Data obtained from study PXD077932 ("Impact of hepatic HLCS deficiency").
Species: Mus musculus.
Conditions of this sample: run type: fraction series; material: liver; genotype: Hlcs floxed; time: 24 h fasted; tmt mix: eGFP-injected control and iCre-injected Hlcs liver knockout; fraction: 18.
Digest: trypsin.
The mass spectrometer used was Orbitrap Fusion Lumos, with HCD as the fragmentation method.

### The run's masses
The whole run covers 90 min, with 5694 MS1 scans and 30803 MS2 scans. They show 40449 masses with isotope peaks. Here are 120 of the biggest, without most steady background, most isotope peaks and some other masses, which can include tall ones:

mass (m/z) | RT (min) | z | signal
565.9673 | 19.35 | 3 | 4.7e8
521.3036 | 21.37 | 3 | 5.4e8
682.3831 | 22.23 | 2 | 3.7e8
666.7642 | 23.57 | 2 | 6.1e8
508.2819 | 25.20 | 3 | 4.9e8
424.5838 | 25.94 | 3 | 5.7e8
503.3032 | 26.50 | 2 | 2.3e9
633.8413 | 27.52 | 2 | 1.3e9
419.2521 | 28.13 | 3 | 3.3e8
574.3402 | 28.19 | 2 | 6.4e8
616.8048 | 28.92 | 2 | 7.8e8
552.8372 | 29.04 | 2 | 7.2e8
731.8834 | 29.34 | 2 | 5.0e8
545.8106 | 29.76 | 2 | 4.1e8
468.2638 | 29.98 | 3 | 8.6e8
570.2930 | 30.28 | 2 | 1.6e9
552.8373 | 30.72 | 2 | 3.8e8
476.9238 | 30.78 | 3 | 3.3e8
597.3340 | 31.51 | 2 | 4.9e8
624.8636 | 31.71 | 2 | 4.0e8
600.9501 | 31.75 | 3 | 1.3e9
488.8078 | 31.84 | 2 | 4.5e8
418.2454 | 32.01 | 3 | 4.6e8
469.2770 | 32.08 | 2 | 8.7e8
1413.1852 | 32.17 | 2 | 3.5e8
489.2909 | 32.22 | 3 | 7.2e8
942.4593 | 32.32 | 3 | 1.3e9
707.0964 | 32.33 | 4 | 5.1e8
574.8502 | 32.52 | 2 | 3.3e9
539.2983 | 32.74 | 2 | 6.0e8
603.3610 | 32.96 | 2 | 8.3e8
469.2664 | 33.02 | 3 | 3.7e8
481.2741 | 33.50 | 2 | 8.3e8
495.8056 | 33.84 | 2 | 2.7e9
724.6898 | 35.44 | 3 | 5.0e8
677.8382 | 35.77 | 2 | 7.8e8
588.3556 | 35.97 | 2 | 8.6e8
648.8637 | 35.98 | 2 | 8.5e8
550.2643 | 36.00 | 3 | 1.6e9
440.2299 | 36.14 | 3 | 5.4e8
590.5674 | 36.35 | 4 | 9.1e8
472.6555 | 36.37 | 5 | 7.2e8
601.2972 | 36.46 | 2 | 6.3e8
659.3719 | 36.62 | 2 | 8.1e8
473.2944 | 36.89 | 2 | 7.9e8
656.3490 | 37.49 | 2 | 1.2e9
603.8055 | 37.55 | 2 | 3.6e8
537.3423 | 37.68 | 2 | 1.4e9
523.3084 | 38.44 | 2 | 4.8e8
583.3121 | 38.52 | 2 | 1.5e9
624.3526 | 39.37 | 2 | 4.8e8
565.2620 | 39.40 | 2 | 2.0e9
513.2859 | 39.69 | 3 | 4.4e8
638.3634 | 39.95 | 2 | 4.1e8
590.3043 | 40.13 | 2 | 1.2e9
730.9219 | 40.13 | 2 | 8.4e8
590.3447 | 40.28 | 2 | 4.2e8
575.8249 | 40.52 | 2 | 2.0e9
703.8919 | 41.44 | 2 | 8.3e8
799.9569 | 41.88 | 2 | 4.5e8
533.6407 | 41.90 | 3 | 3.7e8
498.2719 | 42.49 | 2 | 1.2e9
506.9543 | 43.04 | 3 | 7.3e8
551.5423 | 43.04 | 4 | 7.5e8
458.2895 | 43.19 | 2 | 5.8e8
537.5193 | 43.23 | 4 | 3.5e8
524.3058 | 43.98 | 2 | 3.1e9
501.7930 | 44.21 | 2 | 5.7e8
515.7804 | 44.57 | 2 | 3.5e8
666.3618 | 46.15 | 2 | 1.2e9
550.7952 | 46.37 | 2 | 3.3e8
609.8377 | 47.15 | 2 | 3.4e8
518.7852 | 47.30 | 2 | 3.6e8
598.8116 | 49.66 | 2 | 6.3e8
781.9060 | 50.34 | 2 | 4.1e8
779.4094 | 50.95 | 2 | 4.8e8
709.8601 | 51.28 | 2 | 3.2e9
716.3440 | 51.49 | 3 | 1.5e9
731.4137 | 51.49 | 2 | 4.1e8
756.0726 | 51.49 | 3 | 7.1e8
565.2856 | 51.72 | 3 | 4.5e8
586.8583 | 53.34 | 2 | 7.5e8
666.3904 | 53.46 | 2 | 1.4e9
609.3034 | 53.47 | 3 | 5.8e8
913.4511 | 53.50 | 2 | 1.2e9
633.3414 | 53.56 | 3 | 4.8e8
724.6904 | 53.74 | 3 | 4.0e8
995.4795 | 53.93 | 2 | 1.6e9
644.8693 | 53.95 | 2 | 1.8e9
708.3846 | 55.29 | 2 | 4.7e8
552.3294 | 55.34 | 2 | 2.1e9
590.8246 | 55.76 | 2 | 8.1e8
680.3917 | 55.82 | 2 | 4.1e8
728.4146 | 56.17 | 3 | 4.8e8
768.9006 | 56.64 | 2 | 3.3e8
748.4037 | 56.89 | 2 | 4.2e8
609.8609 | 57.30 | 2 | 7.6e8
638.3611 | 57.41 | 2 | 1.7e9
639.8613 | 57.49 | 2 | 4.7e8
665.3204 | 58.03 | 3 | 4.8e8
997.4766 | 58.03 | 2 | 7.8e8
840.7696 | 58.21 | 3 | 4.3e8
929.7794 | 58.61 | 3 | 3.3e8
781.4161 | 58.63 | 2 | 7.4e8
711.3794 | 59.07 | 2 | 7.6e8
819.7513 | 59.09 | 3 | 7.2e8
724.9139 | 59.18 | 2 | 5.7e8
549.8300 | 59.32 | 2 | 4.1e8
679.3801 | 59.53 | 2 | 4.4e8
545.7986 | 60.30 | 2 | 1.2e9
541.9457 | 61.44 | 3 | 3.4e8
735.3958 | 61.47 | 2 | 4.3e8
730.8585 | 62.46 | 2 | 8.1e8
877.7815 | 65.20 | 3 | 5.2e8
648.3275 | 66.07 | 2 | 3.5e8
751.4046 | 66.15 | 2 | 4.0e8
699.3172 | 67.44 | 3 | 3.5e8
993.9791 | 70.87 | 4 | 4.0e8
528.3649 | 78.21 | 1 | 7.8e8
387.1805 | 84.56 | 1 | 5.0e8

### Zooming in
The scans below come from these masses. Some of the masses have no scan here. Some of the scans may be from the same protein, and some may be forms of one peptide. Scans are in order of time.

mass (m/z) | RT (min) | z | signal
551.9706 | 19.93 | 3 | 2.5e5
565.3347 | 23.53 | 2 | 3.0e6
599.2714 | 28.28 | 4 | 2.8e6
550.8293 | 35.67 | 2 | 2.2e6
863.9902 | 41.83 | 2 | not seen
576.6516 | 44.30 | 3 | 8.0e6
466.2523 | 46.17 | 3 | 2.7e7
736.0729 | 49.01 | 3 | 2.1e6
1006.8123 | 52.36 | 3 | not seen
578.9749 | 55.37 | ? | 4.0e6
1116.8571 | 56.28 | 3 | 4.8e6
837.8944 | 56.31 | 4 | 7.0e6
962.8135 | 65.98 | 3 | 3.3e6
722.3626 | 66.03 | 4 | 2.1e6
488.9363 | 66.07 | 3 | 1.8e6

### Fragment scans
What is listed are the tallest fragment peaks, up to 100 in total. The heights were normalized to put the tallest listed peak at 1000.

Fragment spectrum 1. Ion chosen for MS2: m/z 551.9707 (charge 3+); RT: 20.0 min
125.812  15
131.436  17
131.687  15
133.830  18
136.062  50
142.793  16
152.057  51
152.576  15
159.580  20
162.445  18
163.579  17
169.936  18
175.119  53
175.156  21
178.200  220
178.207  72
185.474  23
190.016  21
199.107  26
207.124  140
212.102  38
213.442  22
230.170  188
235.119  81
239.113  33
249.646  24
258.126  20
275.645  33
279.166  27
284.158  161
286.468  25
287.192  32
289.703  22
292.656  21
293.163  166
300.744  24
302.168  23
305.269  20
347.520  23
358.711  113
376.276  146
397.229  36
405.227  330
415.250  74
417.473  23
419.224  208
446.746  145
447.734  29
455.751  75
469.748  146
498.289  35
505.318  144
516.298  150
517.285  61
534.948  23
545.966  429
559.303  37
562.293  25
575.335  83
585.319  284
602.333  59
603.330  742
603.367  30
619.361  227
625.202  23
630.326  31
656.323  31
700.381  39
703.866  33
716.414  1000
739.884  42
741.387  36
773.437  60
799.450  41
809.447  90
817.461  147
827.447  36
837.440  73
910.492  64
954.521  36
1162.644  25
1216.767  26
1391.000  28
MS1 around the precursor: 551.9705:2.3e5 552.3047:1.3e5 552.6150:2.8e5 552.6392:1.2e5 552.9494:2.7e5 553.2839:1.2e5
What each peak is: y4 (716.414), b4 (603.330), p-H2O(3+) (545.966), b4-H2O (585.319), y3 (619.361), b6(2+) (419.224), whole tag (230.170), b3 (516.298), y5 (817.461), y1 (376.276), b7(2+) (469.748), y2 (505.318), PH-CO internal (207.124), y4(2+) (358.711), a6 (809.447), a4 (575.335), PH internal (235.119), b2 (415.250), b6 (837.440), y7-H2O(2+) (517.285), y3-NH3 (602.333), y5-H2O (799.450), b5 (700.381), PN internal (212.102), y6 (954.521), p(2+) (827.447), b3-H2O (498.289), HT internal (239.113), b1 (287.192), TP internal (199.107)
Plausible peptides: {"[TMT6plex]-GQTSPHTPNEK[TMT6plex]": "99%"}
Protein: Prolyl 3-hydroxylase 1 (P3h1, Q3V1T4)

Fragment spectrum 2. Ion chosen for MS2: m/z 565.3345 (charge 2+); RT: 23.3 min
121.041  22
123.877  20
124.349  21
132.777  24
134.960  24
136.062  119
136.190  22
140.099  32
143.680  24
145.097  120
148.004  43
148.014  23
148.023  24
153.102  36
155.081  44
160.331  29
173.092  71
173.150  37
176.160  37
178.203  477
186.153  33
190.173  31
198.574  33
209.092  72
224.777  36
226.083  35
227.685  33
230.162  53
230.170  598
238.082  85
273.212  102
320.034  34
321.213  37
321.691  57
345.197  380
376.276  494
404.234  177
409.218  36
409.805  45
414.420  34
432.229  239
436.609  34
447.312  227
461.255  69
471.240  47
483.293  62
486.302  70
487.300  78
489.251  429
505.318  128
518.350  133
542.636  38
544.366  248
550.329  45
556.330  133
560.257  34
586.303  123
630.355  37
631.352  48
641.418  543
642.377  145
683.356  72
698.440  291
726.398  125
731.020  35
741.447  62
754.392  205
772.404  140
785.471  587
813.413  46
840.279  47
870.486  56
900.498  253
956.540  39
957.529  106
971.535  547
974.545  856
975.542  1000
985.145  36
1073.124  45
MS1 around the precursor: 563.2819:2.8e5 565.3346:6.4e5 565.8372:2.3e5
What each peak is: whole tag (230.170), y6 (785.471), y4 (641.418), y1 (376.276), b3 (489.251), b1 (345.197), y5 (698.440), y3 (544.366), b2 (432.229), y2 (447.312), b6 (754.392), a2 (404.234), p-H2O(2+) (556.330), a6 (726.398), b4 (586.303), b5 (683.356), a3 (461.255), b3-H2O (471.240), y4(2+) (321.213)
Plausible peptides: {"[TMT6plex]-DSGPPAK[TMT6plex]": "99%"}
Protein: Nuclear ubiquitous casein and cyclin-dependent kinase substrate 1 (Nucks1, Q80XU3)

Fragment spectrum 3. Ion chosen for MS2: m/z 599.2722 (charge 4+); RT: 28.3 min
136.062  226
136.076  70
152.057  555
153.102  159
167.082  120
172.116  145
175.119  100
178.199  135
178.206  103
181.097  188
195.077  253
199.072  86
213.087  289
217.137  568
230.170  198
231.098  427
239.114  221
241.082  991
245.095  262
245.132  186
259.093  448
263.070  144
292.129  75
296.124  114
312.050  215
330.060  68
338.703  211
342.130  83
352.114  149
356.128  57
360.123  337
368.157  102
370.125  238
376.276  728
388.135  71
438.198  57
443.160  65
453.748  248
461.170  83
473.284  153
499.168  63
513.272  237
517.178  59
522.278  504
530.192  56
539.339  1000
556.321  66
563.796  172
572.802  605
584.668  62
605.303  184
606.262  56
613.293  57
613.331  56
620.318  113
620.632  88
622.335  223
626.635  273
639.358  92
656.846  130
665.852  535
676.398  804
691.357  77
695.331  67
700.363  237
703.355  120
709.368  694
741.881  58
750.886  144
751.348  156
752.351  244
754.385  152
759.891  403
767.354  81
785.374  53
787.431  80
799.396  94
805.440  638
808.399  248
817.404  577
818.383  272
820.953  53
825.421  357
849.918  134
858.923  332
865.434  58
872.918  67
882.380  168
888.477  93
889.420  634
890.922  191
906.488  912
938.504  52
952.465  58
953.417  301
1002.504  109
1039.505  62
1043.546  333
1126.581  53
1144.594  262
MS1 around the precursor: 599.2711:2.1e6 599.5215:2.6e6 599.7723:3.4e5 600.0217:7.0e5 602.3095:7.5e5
What each peak is: y2 (539.339), b2-H2O (241.082), y5 (906.488), y3 (676.398), y1 (376.276), y10(2+) (709.368), y4 (805.440), y7(2+) (572.802), y12(2+) (817.404), y9(2+) (665.852), y6(2+) (522.278), b2 (259.093), a2 (231.098), y11(2+) (759.891), PM[Oxidation]D internal (360.123), y6 (1043.546), y13-CH4SO(2+) (858.923), y14(3+) (626.635), PM[Oxidation] internal (245.095), y7 (1144.594), y5(2+) (453.748), y12-H2O(2+) (808.399), b3-H2O (370.125), y6-H2O(2+) (513.272), y10-H2O(2+) (700.363), y8(2+) (622.335), TH internal (239.114), y3(2+) (338.703), whole tag (230.170), y13(2+) (890.922), y7-H2O(2+) (563.796), y11-H2O(2+) (750.886), M[Oxidation]D internal (263.070), y9-H2O(2+) (656.846), HTE internal (368.157), y5-H2O (888.477), PM[Oxidation]DT internal (461.170), y4-H2O (787.431), b3 (388.135), immonium Y (136.076), b4-H2O (499.168), b4 (517.178), y8-H2O(2+) (613.331), y7-H2O (1126.581)
Plausible peptides: {"EEEEPM[Oxidation]DTSSVTHTEHYK[TMT6plex]": "99%"}
Protein: Heterogeneous nuclear ribonucleoprotein Q (Hnrnpr, Q8VHM5)

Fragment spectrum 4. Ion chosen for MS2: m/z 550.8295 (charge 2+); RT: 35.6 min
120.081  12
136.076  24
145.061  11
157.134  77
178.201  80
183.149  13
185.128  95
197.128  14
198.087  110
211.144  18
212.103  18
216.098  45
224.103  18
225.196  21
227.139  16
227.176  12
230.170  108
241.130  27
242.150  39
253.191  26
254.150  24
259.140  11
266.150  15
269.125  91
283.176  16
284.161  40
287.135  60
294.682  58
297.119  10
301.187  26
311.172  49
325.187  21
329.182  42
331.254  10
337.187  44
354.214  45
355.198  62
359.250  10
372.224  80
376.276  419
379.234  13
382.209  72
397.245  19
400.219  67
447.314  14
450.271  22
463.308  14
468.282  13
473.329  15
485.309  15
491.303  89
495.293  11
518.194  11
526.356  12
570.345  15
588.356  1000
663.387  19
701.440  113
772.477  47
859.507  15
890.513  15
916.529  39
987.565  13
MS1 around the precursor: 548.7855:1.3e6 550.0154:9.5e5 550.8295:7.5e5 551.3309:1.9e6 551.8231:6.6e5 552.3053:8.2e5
What each peak is: y3 (588.356), y1 (376.276), y4 (701.440), AGS-H2O internal (198.087), whole tag (230.170), b2 (185.128), y2 (491.303), a5 (372.224), a2 (157.134), b5-H2O (382.209), b5 (400.219), AGSA internal (287.135), b4-H2O (311.172), y5 (772.477), AGS internal (216.098), b4 (329.182), b3 (242.150), y7 (916.529), a4 (301.187), LP internal (211.144), y6 (859.507), y3-H2O (570.345), LP-CO internal (183.149), y8 (987.565), GS internal (145.061), b6-H2O (495.293), y1-NH3 (359.250)
Plausible peptides: {"LAGSALPDK[TMT6plex]": "99%"}
Protein: Rho guanine nucleotide exchange factor 12 (Arhgef12, Q8R4H2)

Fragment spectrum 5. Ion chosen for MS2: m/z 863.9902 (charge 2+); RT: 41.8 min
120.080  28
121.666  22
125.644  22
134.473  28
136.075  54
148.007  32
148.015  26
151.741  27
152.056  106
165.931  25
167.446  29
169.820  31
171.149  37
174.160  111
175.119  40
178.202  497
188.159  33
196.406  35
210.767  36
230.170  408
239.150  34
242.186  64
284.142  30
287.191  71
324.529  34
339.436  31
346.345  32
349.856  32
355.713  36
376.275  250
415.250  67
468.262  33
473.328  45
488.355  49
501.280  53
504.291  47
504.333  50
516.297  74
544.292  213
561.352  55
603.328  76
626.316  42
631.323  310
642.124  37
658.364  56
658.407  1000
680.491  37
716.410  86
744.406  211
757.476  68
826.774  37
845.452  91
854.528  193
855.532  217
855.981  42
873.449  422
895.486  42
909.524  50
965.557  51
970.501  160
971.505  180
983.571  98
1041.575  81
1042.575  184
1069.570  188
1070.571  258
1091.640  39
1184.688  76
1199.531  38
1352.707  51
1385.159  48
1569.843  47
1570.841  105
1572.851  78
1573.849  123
What each peak is: y4 (658.407), b6 (873.449), whole tag (230.170), b4 (631.323), y1 (376.275), b3 (544.292), b5 (744.406), y6 (854.528), b8 (1069.570), b7 isotope (971.505), b7 (970.501), y7 (983.571), a6 (845.452), a5 (716.410), a8 (1041.575), a4 (603.328), a3 (516.297), b1 (287.191), y5 (757.476), b2 (415.250), y3 (561.352), y7-H2O (965.557), y2 (504.333)
Plausible peptides: {"[TMT6plex]-GQESIEPVPGQK[TMT6plex]": "99%"}
Protein: Translation initiation factor eIF2B subunit gamma (Eif2b3, B1AUN2)

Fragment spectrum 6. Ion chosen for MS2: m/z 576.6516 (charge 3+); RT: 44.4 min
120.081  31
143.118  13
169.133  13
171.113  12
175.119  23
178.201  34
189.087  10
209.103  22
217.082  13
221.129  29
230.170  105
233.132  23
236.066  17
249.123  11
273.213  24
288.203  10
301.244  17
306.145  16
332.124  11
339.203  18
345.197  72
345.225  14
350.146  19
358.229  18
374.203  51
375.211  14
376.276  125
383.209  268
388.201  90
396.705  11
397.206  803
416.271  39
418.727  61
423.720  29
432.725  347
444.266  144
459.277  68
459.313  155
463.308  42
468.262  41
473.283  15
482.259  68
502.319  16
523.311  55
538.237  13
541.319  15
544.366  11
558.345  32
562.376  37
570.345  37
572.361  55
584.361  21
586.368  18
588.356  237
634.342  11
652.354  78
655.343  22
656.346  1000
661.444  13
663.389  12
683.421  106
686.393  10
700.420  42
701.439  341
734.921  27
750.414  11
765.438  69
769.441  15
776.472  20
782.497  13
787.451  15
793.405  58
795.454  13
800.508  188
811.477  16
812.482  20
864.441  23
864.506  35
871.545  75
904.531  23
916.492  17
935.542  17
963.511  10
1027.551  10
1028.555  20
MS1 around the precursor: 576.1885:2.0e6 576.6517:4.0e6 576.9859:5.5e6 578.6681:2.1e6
What each peak is: b4 (656.346), b5(2+) (397.206), b6(2+) (432.725), y4-CH4SO (701.439), y3-CH4SO (588.356), y5-CH4SO (800.508), y2-CH4SO (459.313), b2 (444.266), y1 (376.276), whole tag (230.170), b5-H2O(2+) (388.201), y3 (652.354), y6-CH4SO (871.545), b1 (345.197), y4 (765.438), b7(2+) (482.259), b5 (793.405), y2 (523.311), a2 (416.271), y5 (864.506), b6-H2O(2+) (423.720), b6 (864.441), HA internal (209.103), PDH internal (350.146), y6 (935.542), b3 (541.319), AV-CO internal (143.118), AV internal (171.113), y3-H2O (634.342), b7 (963.511)
Plausible peptides: {"[TMT6plex]-DVPDHAVLEM[Oxidation]K[TMT6plex]": "99%"}
Protein: Heterogeneous nuclear ribonucleoprotein U-like protein 1 (Hnrnpul1, Q8VDM6)

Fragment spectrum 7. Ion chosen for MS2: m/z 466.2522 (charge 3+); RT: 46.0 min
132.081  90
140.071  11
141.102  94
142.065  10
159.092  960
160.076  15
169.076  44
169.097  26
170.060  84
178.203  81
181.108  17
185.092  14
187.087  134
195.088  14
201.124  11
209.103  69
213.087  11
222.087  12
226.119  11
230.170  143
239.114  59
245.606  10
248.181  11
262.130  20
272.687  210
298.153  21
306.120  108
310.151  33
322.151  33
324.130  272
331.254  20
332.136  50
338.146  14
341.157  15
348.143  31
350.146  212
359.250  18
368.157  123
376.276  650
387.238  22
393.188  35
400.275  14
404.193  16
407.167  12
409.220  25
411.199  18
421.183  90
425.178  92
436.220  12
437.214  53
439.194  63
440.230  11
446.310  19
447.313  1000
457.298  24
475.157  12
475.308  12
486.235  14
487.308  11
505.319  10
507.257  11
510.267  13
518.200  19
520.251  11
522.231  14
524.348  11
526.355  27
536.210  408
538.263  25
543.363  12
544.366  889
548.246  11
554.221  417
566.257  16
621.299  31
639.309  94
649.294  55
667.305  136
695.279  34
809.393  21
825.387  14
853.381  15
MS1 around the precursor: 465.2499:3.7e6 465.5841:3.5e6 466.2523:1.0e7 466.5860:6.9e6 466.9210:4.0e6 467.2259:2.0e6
What each peak is: y2 (447.313), immonium W (159.092), y3 (544.366), y1 (376.276), b5 (554.221), b5-H2O (536.210), HAD internal (324.130), b3-H2O (350.146), y3(2+) (272.687), whole tag (230.170), b6 (667.305), b3 (368.157), a6 (639.309), PA-CO internal (141.102), THAD internal (425.178), b4-H2O (421.183), HA internal (209.103), b4 (439.194), TH internal (239.114), b6-H2O (649.294), HADL internal (437.214), THA internal (310.151), y3-H2O (526.355), PA internal (169.097), y1-NH3 (359.250), a4 (411.199), HA-CO internal (181.108), b7 (853.381), a7 (825.387), ADLW internal (486.235), b2-H2O (213.087)
Plausible peptides: {"ETHADLWPAK[TMT6plex]": "99%"}
Protein: Coatomer subunit beta' (Copb2, O55029)

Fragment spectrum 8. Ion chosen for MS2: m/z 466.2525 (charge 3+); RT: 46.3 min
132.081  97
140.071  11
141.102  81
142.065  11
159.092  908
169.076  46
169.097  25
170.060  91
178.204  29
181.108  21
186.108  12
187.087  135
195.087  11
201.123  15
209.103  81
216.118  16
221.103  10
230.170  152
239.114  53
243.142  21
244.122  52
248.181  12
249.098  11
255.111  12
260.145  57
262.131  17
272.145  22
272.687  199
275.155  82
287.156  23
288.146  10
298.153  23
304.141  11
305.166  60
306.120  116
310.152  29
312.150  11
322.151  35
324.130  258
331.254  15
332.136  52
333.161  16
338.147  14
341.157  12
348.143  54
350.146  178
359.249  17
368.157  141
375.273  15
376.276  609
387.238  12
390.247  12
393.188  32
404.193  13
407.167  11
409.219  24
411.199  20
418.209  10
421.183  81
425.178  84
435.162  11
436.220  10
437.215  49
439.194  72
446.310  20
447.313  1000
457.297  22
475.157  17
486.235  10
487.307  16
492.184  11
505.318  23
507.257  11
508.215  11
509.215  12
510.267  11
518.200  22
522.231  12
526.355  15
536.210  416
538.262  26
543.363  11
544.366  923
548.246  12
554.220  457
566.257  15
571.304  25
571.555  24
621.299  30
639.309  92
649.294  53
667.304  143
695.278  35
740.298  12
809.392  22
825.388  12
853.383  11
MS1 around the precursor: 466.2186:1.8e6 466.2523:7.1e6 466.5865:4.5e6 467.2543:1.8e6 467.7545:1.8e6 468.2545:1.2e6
The same precursor as scan 7 and at about the same time. Shared peaks include scan 7's b4, b5, b6, b7, y1, y2, y3 and y3(2+).
What each peak is: y2 (447.313), y3 (544.366), immonium W (159.092), y1 (376.276), b5 (554.220), b5-H2O (536.210), HAD internal (324.130), y3(2+) (272.687), b3-H2O (350.146), whole tag (230.170), b6 (667.304), b3 (368.157), a6 (639.309), THAD internal (425.178), PA-CO internal (141.102), HA internal (209.103), b4-H2O (421.183), b4 (439.194), b6-H2O (649.294), TH internal (239.114), HADL internal (437.215), THA internal (310.152), PA internal (169.097), HA-CO internal (181.108), a4 (411.199), y1-NH3 (359.249), y3-H2O (526.355), a7 (825.388), b7 (853.383), TH-H2O internal (221.103), ADLW internal (486.235)
Plausible peptides: {"ETHADLWPAK[TMT6plex]": "99%"}
Protein: Coatomer subunit beta' (Copb2, O55029)

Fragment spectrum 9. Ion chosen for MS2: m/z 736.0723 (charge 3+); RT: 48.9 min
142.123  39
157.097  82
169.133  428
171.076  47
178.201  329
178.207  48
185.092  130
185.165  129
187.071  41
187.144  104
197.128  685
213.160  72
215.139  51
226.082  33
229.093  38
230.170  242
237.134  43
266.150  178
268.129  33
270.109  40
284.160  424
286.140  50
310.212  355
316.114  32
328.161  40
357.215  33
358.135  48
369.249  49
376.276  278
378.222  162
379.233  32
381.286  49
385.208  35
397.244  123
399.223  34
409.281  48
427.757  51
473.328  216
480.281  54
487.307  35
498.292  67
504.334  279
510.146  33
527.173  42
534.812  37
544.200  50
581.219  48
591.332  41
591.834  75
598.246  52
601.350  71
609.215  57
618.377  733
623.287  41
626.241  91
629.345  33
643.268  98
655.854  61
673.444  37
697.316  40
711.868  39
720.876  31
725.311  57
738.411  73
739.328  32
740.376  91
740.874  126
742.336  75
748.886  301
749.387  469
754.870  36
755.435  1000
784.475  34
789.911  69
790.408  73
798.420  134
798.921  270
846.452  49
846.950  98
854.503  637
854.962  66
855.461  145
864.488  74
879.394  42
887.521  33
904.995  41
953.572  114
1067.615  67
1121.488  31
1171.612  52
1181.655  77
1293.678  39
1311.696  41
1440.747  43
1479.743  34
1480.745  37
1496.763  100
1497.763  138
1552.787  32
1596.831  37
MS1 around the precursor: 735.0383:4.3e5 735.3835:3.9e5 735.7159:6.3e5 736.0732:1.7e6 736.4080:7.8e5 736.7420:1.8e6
What each peak is: y4 (755.435), y3 (618.377), b2-H2O (197.128), y5 (854.503), y11(2+) isotope (749.387), b3-H2O (284.160), PVL internal (310.212), y11(2+) (748.886), y2 (504.334), y1 (376.276), whole tag (230.170), y4(2+) (378.222), y11 isotope (1497.763), y12(2+) (798.420), SP internal (185.092), VL-CO internal (185.165), y11-NH3(2+) isotope (740.874), SPVL internal (397.244), y6 (953.572), a2 (187.144), y11 (1496.763), y13-NH3(2+) isotope (846.950), y11-NH3(2+) (740.376), VG internal (157.097), y8 (1181.655), y12-NH3(2+) isotope (790.408), y4-NH3 (738.411), VL internal (213.160), y3-NH3 (601.350), y12-NH3(2+) (789.911), y7 (1067.615), b5 (498.292), y13(2+) (854.962), y9(2+) (655.854), b5-H2O (480.281), b2 (215.139), y5(2+) (427.757), TSP internal (286.140), VLVG internal (369.249), y13-NH3(2+) (846.452), PVLV internal (409.281), ENN internal (358.135), VH internal (237.134), GE internal (187.071), y8(2+) (591.332), NNV internal (328.161), y10-NH3(2+) (711.868), y9-NH3 (1293.678), NN internal (229.093), y11-NH3 isotope (1480.745), y2-NH3 (487.307), TSPV internal (385.208), b4 (399.223), y11-NH3 (1479.743), TSP-H2O internal (268.129), GEE internal (316.114)
Plausible peptides: {"ITSPVLVGEENNVVHNQK[TMT6plex]": "99%"}
Protein: Rho guanine nucleotide exchange factor 12 (Arhgef12, Q8R4H2)

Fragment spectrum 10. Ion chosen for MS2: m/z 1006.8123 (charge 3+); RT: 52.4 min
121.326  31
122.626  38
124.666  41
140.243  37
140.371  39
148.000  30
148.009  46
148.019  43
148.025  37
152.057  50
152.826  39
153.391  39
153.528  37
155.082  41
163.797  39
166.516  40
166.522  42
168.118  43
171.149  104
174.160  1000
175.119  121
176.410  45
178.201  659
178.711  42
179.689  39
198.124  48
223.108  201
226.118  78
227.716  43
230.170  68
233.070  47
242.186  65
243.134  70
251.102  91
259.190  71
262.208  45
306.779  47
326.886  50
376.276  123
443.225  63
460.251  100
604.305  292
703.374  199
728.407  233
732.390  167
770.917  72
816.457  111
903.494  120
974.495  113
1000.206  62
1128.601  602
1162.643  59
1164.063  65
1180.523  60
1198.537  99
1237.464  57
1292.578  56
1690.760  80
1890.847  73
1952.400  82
What each peak is: y11 (1128.601), y6 (604.305), a2 (223.108), y7 (703.374), y1 (175.119), y9 (903.494), y8 (816.457), y4 (460.251), b2 (251.102), b15 (1690.760), b17 (1890.847), y4-NH3 (443.225)
Plausible peptides: {"SYLEEAPERSEGVQDAEPQSLVGSPSTR": "90%"}
Protein: Rho guanine nucleotide exchange factor 12 (Arhgef12, Q8R4H2)

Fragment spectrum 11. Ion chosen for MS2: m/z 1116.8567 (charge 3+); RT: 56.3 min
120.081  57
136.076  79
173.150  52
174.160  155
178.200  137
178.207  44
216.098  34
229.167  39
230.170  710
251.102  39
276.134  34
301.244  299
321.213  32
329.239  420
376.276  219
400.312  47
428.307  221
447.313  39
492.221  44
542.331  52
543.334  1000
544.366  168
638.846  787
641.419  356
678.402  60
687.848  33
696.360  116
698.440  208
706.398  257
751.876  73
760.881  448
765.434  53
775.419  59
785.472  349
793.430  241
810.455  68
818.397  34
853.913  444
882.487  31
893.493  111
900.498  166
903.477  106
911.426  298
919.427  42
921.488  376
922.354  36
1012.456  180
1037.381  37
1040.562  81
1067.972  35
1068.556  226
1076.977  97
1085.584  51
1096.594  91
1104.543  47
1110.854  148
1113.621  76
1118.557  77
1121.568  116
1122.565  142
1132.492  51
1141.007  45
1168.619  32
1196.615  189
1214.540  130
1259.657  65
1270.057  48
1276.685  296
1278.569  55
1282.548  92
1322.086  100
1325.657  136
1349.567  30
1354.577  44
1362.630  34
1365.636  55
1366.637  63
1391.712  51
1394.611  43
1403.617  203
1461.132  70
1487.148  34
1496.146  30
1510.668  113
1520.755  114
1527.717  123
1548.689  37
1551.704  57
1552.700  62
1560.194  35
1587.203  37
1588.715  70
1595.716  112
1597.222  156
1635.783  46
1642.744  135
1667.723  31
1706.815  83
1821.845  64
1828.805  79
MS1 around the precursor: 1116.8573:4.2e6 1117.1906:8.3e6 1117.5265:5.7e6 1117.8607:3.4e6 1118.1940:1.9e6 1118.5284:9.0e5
Compared with scan 2, this peptide measures about 2218.89 Da heavier. The peaks in common include that scan's y1, y2, y3, y4, y4(2+), y5 and y6.
What each peak is: b3 (543.334), y10(2+) (638.846), whole tag (230.170), y12(2+) (760.881), y14(2+) (853.913), b1 (329.239), b6 (921.488), y4 (641.419), y6 (785.472), a1 (301.244), y15(2+) (911.426), y10 (1276.685), b4 (706.398), b5 (793.430), b7 (1068.556), b2 (428.307), y1 (376.276), y5 (698.440), y23(2+) (1403.617), b8 (1196.615), y17(2+) (1012.456), y3 (544.366), y7 (900.498), p-H2O(3+) (1110.854), b9 (1325.657), b12 (1642.744), y20(2+) (1214.540), b11 (1527.717), y11(2+) (696.360), y12 (1520.755), y25(2+) (1510.668), a6 (893.493), b6-H2O (903.477), y22(2+) (1322.086), y18(2+) (1076.977), b20(2+) (1282.548), y9-NH3 (1096.594), y14 (1706.815), a7 (1040.562), b14 (1828.805), immonium Y (136.076), y9 (1113.621), y12-H2O(2+) (751.876), y24(2+) (1461.132), y10-NH3 (1259.657), y15 (1821.845), a4 (678.402), b5-H2O (775.419), immonium F (120.081), y21(2+) (1278.569), a5 (765.434), y19-NH3(2+) (1132.492), y11 (1391.712), y21-NH3(2+) (1270.057), a2 (400.312), y13 (1635.783), y19(2+) (1141.007), b22(2+) (1354.577), DYGR internal (492.221), y2 (447.313), YS internal (251.102), y18-H2O(2+) (1067.972), SQ internal (216.098), y13(2+) (818.397), QF internal (276.134), b25(2+) (1487.148), y11-NH3(2+) (687.848), y4(2+) (321.213), a8 (1168.619), y7-H2O (882.487)
Plausible peptides: {"[TMT6plex]-VVDYSQFQESDDADEDYGRDSGPPAK[TMT6plex]": "99%"}
Protein: Nuclear ubiquitous casein and cyclin-dependent kinase substrate 1 (Nucks1, Q80XU3)

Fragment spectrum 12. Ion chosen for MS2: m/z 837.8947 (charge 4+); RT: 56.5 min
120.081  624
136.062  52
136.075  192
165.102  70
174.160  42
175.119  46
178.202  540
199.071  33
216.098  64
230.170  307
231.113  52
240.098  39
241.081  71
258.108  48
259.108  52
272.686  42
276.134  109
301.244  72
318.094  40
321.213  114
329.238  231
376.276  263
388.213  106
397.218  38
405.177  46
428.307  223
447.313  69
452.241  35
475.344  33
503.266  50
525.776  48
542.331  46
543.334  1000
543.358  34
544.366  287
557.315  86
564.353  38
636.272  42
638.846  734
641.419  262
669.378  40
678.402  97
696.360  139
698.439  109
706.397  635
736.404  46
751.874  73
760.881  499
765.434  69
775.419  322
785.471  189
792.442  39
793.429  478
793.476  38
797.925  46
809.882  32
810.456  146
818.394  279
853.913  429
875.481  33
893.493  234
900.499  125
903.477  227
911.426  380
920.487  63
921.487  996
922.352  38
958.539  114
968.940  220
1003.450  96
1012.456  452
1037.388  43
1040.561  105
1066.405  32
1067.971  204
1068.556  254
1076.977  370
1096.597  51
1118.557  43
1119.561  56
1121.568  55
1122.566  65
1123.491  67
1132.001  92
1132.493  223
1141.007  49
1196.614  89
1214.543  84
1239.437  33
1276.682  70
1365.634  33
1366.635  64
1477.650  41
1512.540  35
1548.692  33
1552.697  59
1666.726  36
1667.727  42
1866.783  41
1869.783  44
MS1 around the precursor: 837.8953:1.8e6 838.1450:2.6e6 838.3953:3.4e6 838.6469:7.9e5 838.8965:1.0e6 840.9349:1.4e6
Same neutral mass as scan 11, in a different charge state and at about the same time. Recurring here: scan 11's y12(2+), y13(2+), y14(2+), y15(2+), y17(2+), y18(2+), y19(2+) and y20(2+).
What each peak is: b3 (543.334), b6 (921.487), y10(2+) (638.846), b4 (706.397), immonium F (120.081), y12(2+) (760.881), b5 (793.429), y17(2+) (1012.456), y14(2+) (853.913), y15(2+) (911.426), y18(2+) (1076.977), b5-H2O (775.419), whole tag (230.170), y3 (544.366), y13(2+) (818.394), y1 (376.276), y4 (641.419), b7 (1068.556), a6 (893.493), b1 (329.238), b6-H2O (903.477), y19-NH3(2+) (1132.493), b2 (428.307), y16(2+) (968.940), y18-H2O(2+) (1067.971), immonium Y (136.075), y6 (785.471), y11(2+) (696.360), y7 (900.499), y4(2+) (321.213), y5 (698.439), QF internal (276.134), a7 (1040.561), a4 (678.402), y17-H2O(2+) (1003.450), y19-H2O(2+) (1132.001), b8 (1196.614), y9(2+) (557.315), y20(2+) (1214.543), y12-H2O(2+) (751.874), a1 (301.244), y10 (1276.682), a5 (765.434), y2 (447.313), SQ internal (216.098), y9-NH3 (1096.597), y19(2+) (1141.007), QE internal (258.108), FQE internal (405.177), y3(2+) (272.686), SDD internal (318.094), QE-H2O internal (240.098), y13-NH3(2+) (809.882)
Plausible peptides: {"[TMT6plex]-VVDYSQFQESDDADEDYGRDSGPPAK[TMT6plex]": "99%"}
Protein: Nuclear ubiquitous casein and cyclin-dependent kinase substrate 1 (Nucks1, Q80XU3)

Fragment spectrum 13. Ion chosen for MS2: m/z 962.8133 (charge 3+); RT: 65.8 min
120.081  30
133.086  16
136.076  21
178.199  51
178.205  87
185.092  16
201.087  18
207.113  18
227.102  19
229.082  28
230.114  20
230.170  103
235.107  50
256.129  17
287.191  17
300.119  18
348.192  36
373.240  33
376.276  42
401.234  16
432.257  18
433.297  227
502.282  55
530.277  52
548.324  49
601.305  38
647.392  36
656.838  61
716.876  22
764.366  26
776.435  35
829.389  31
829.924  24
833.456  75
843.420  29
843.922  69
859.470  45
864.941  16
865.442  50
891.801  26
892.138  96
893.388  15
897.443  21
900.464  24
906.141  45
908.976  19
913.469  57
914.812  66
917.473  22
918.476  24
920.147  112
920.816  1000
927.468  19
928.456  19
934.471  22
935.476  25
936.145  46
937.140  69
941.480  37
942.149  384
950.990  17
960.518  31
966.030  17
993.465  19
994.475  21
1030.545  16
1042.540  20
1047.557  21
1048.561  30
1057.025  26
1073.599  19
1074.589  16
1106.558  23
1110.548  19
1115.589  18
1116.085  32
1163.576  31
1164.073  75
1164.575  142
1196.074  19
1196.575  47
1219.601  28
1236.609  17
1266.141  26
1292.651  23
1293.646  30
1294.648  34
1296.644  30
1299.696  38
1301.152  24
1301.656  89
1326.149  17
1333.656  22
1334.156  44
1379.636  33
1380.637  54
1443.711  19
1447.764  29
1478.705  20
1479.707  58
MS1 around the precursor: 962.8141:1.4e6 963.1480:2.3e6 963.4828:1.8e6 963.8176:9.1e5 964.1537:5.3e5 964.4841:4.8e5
What each peak is: y2 (433.297), whole tag (230.170), a3 (502.282), b3 (530.277), y3 (548.324), y6-CH4SO (859.470), y1 (376.276), y10-CH4SO (1299.696), p-CH4SO(3+) (941.480), y4 (647.392), y5 (776.435), a2 (373.240), b6-CH4SO (829.389), y7-CH4SO (960.518), immonium F (120.081), b7-CH4SO (928.456), y8-CH4SO (1073.599), p(2+) (1443.711), b1 (287.191), b2 (401.234), b6 (893.388)
Plausible peptides: {"[TMT6plex]-GNEM[Oxidation]SEVLRDFPELTM[Oxidation]EVDGK[TMT6plex]": "90%"}
Protein: V-type proton ATPase catalytic subunit A (Atp6v1a, P50516)

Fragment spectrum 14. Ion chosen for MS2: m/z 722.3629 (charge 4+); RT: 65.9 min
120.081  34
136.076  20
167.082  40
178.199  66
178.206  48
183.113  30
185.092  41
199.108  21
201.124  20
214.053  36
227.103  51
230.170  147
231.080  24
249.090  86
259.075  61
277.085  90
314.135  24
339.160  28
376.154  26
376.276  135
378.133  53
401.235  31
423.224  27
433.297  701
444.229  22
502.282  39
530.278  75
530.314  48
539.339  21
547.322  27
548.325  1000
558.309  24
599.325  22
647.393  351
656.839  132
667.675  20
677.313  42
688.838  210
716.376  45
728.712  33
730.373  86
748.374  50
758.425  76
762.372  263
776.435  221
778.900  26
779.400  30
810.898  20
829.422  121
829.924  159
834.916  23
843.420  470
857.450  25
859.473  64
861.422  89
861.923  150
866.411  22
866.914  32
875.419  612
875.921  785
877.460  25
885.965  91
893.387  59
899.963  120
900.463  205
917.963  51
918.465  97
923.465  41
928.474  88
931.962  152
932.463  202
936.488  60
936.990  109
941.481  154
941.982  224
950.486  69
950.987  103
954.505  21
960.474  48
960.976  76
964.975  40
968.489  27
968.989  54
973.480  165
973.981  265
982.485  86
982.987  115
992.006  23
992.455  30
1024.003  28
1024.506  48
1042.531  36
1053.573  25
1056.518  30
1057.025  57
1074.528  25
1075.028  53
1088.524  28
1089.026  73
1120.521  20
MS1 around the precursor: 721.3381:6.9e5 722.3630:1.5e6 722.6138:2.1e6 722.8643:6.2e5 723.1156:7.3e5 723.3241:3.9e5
Same neutral mass as scan 13, at another charge and at about the same time. Shared peaks include that scan's b2, b3, b6, y1, y2, y3, y4 and y5.
What each peak is: y3 (548.325), b13(2+) isotope (875.921), y2 (433.297), b13(2+) (875.419), y4 (647.393), b15-NH3(2+) (973.981), b11(2+) (762.372), y5 (776.435), b10(2+) (688.838), b14(2+) isotope (932.463), b15-H2O(2+) (973.480), b14(2+) (931.962), whole tag (230.170), y1 (376.276), b15(2+) isotope (982.987), EM[Oxidation] internal (277.085), TM[Oxidation] internal (249.090), b15(2+) (982.485), y5-H2O (758.425), b3 (530.278), y6-CH4SO (859.473), EM[Oxidation]-H2O internal (259.075), b6 (893.387), TM[Oxidation]E internal (378.133), PE internal (227.103), y3-H2O (530.314), b4 (677.313), y6 (923.465), a3 (502.282), immonium F (120.081), b13-NH3(2+) (866.914), b2 (401.235), b7 (992.455), M[Oxidation]EV internal (376.154), TM[Oxidation]-H2O internal (231.080), b13-H2O(2+) (866.411), PE-CO internal (199.108), b12(2+) (810.898), b17(2+) (1120.521)
Plausible peptides: {"[TMT6plex]-GNEM[Oxidation]SEVLRDFPELTM[Oxidation]EVDGK[TMT6plex]": "99%"}
Protein: V-type proton ATPase catalytic subunit A (Atp6v1a, P50516)

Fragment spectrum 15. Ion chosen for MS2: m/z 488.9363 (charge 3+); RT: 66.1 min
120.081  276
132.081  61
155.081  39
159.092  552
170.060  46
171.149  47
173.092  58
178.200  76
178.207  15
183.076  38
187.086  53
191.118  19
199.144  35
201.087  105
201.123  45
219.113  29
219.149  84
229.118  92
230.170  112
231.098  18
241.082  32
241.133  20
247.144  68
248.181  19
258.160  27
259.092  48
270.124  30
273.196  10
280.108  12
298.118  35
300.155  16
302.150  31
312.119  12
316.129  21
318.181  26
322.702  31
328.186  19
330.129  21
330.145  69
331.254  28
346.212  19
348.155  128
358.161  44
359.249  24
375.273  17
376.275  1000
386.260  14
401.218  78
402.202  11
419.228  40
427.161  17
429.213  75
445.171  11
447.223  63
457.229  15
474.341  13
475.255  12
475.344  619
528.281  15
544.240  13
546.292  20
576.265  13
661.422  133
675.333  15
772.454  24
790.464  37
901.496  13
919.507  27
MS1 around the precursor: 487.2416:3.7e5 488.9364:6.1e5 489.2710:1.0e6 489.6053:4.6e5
What each peak is: y1 (376.275), y2 (475.344), immonium W (159.092), immonium F (120.081), y3 (661.422), b3 (348.155), whole tag (230.170), b2 (201.087), VE internal (229.118), FV-CO internal (219.149), b4-H2O (429.213), b3-H2O (330.145), FV internal (247.144), b4 (447.223), a2 (173.092), EE internal (259.092), VV-CO internal (171.149), VE-CO internal (201.123), VEE internal (358.161), a4 (419.228), b2-H2O (183.076), y4 (790.464), VV internal (199.144), EW-H2O internal (298.118), EE-H2O internal (241.082), y3-NH3(2+) (322.702), AF internal (219.113), y5 (919.507), AFV internal (318.181), y4-H2O (772.454), y1-NH3 (359.249), EW internal (316.129), b5 (546.292), VVE internal (328.186), FVV internal (346.212), AF-CO internal (191.118), EE-CO internal (231.098), EEW-H2O internal (427.161), b6 (675.333), VVEE internal (457.229), b5-H2O (528.281), VEEW internal (544.240), y5-H2O (901.496), FVVE internal (475.255), EEW internal (445.171)
Plausible peptides: {"EAFVVEEWVK[TMT6plex]": "99%"}
Protein: Coatomer subunit beta' (Copb2, O55029)

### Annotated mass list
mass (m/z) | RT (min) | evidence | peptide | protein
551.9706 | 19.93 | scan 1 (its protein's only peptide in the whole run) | [TMT6plex]-GQTSPHTPNEK[TMT6plex] | P3h1 (rests on one peptide)
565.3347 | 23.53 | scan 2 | [TMT6plex]-DSGPPAK[TMT6plex] | Nucks1
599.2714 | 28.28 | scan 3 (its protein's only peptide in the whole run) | EEEEPM[Oxidation]DTSSVTHTEHYK[TMT6plex] | Hnrnpr (rests on one peptide)
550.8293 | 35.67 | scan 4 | LAGSALPDK[TMT6plex] | Arhgef12
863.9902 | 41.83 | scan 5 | [TMT6plex]-GQESIEPVPGQK[TMT6plex] | Eif2b3
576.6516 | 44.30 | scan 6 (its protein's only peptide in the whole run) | [TMT6plex]-DVPDHAVLEM[Oxidation]K[TMT6plex] | Hnrnpul1 (rests on one peptide)
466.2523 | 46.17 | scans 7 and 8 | ETHADLWPAK[TMT6plex] | Copb2
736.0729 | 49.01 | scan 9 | ITSPVLVGEENNVVHNQK[TMT6plex] | Arhgef12
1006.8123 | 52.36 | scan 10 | SYLEEAPERSEGVQDAEPQSLVGSPSTR | Arhgef12
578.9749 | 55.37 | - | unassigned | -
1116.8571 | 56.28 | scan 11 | [TMT6plex]-VVDYSQFQESDDADEDYGRDSGPPAK[TMT6plex] | Nucks1
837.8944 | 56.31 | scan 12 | [TMT6plex]-VVDYSQFQESDDADEDYGRDSGPPAK[TMT6plex] | Nucks1
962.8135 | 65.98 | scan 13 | [TMT6plex]-GNEM[Oxidation]SEVLRDFPELTM[Oxidation]EVDGK[TMT6plex] | Atp6v1a
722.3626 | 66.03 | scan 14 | [TMT6plex]-GNEM[Oxidation]SEVLRDFPELTM[Oxidation]EVDGK[TMT6plex] | Atp6v1a
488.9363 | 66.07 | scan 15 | EAFVVEEWVK[TMT6plex] | Copb2

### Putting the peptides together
- Scans 2, 11 and 12: 2 peptides of Nuclear ubiquitous casein and cyclin-dependent kinase substrate 1 (Nucks1, Q80XU3). These scans cover residues 10-35 of its 234 residues.
- Scans 4, 9 and 10: 3 peptides of Rho guanine nucleotide exchange factor 12 (Arhgef12, Q8R4H2). These scans cover residues 188-205, 318-345 and 1530-1538 of its 1543 residues.
- Scans 7, 8 and 15: 2 peptides of Coatomer subunit beta' (Copb2, O55029). These scans cover residues 803-822 of its 905 residues.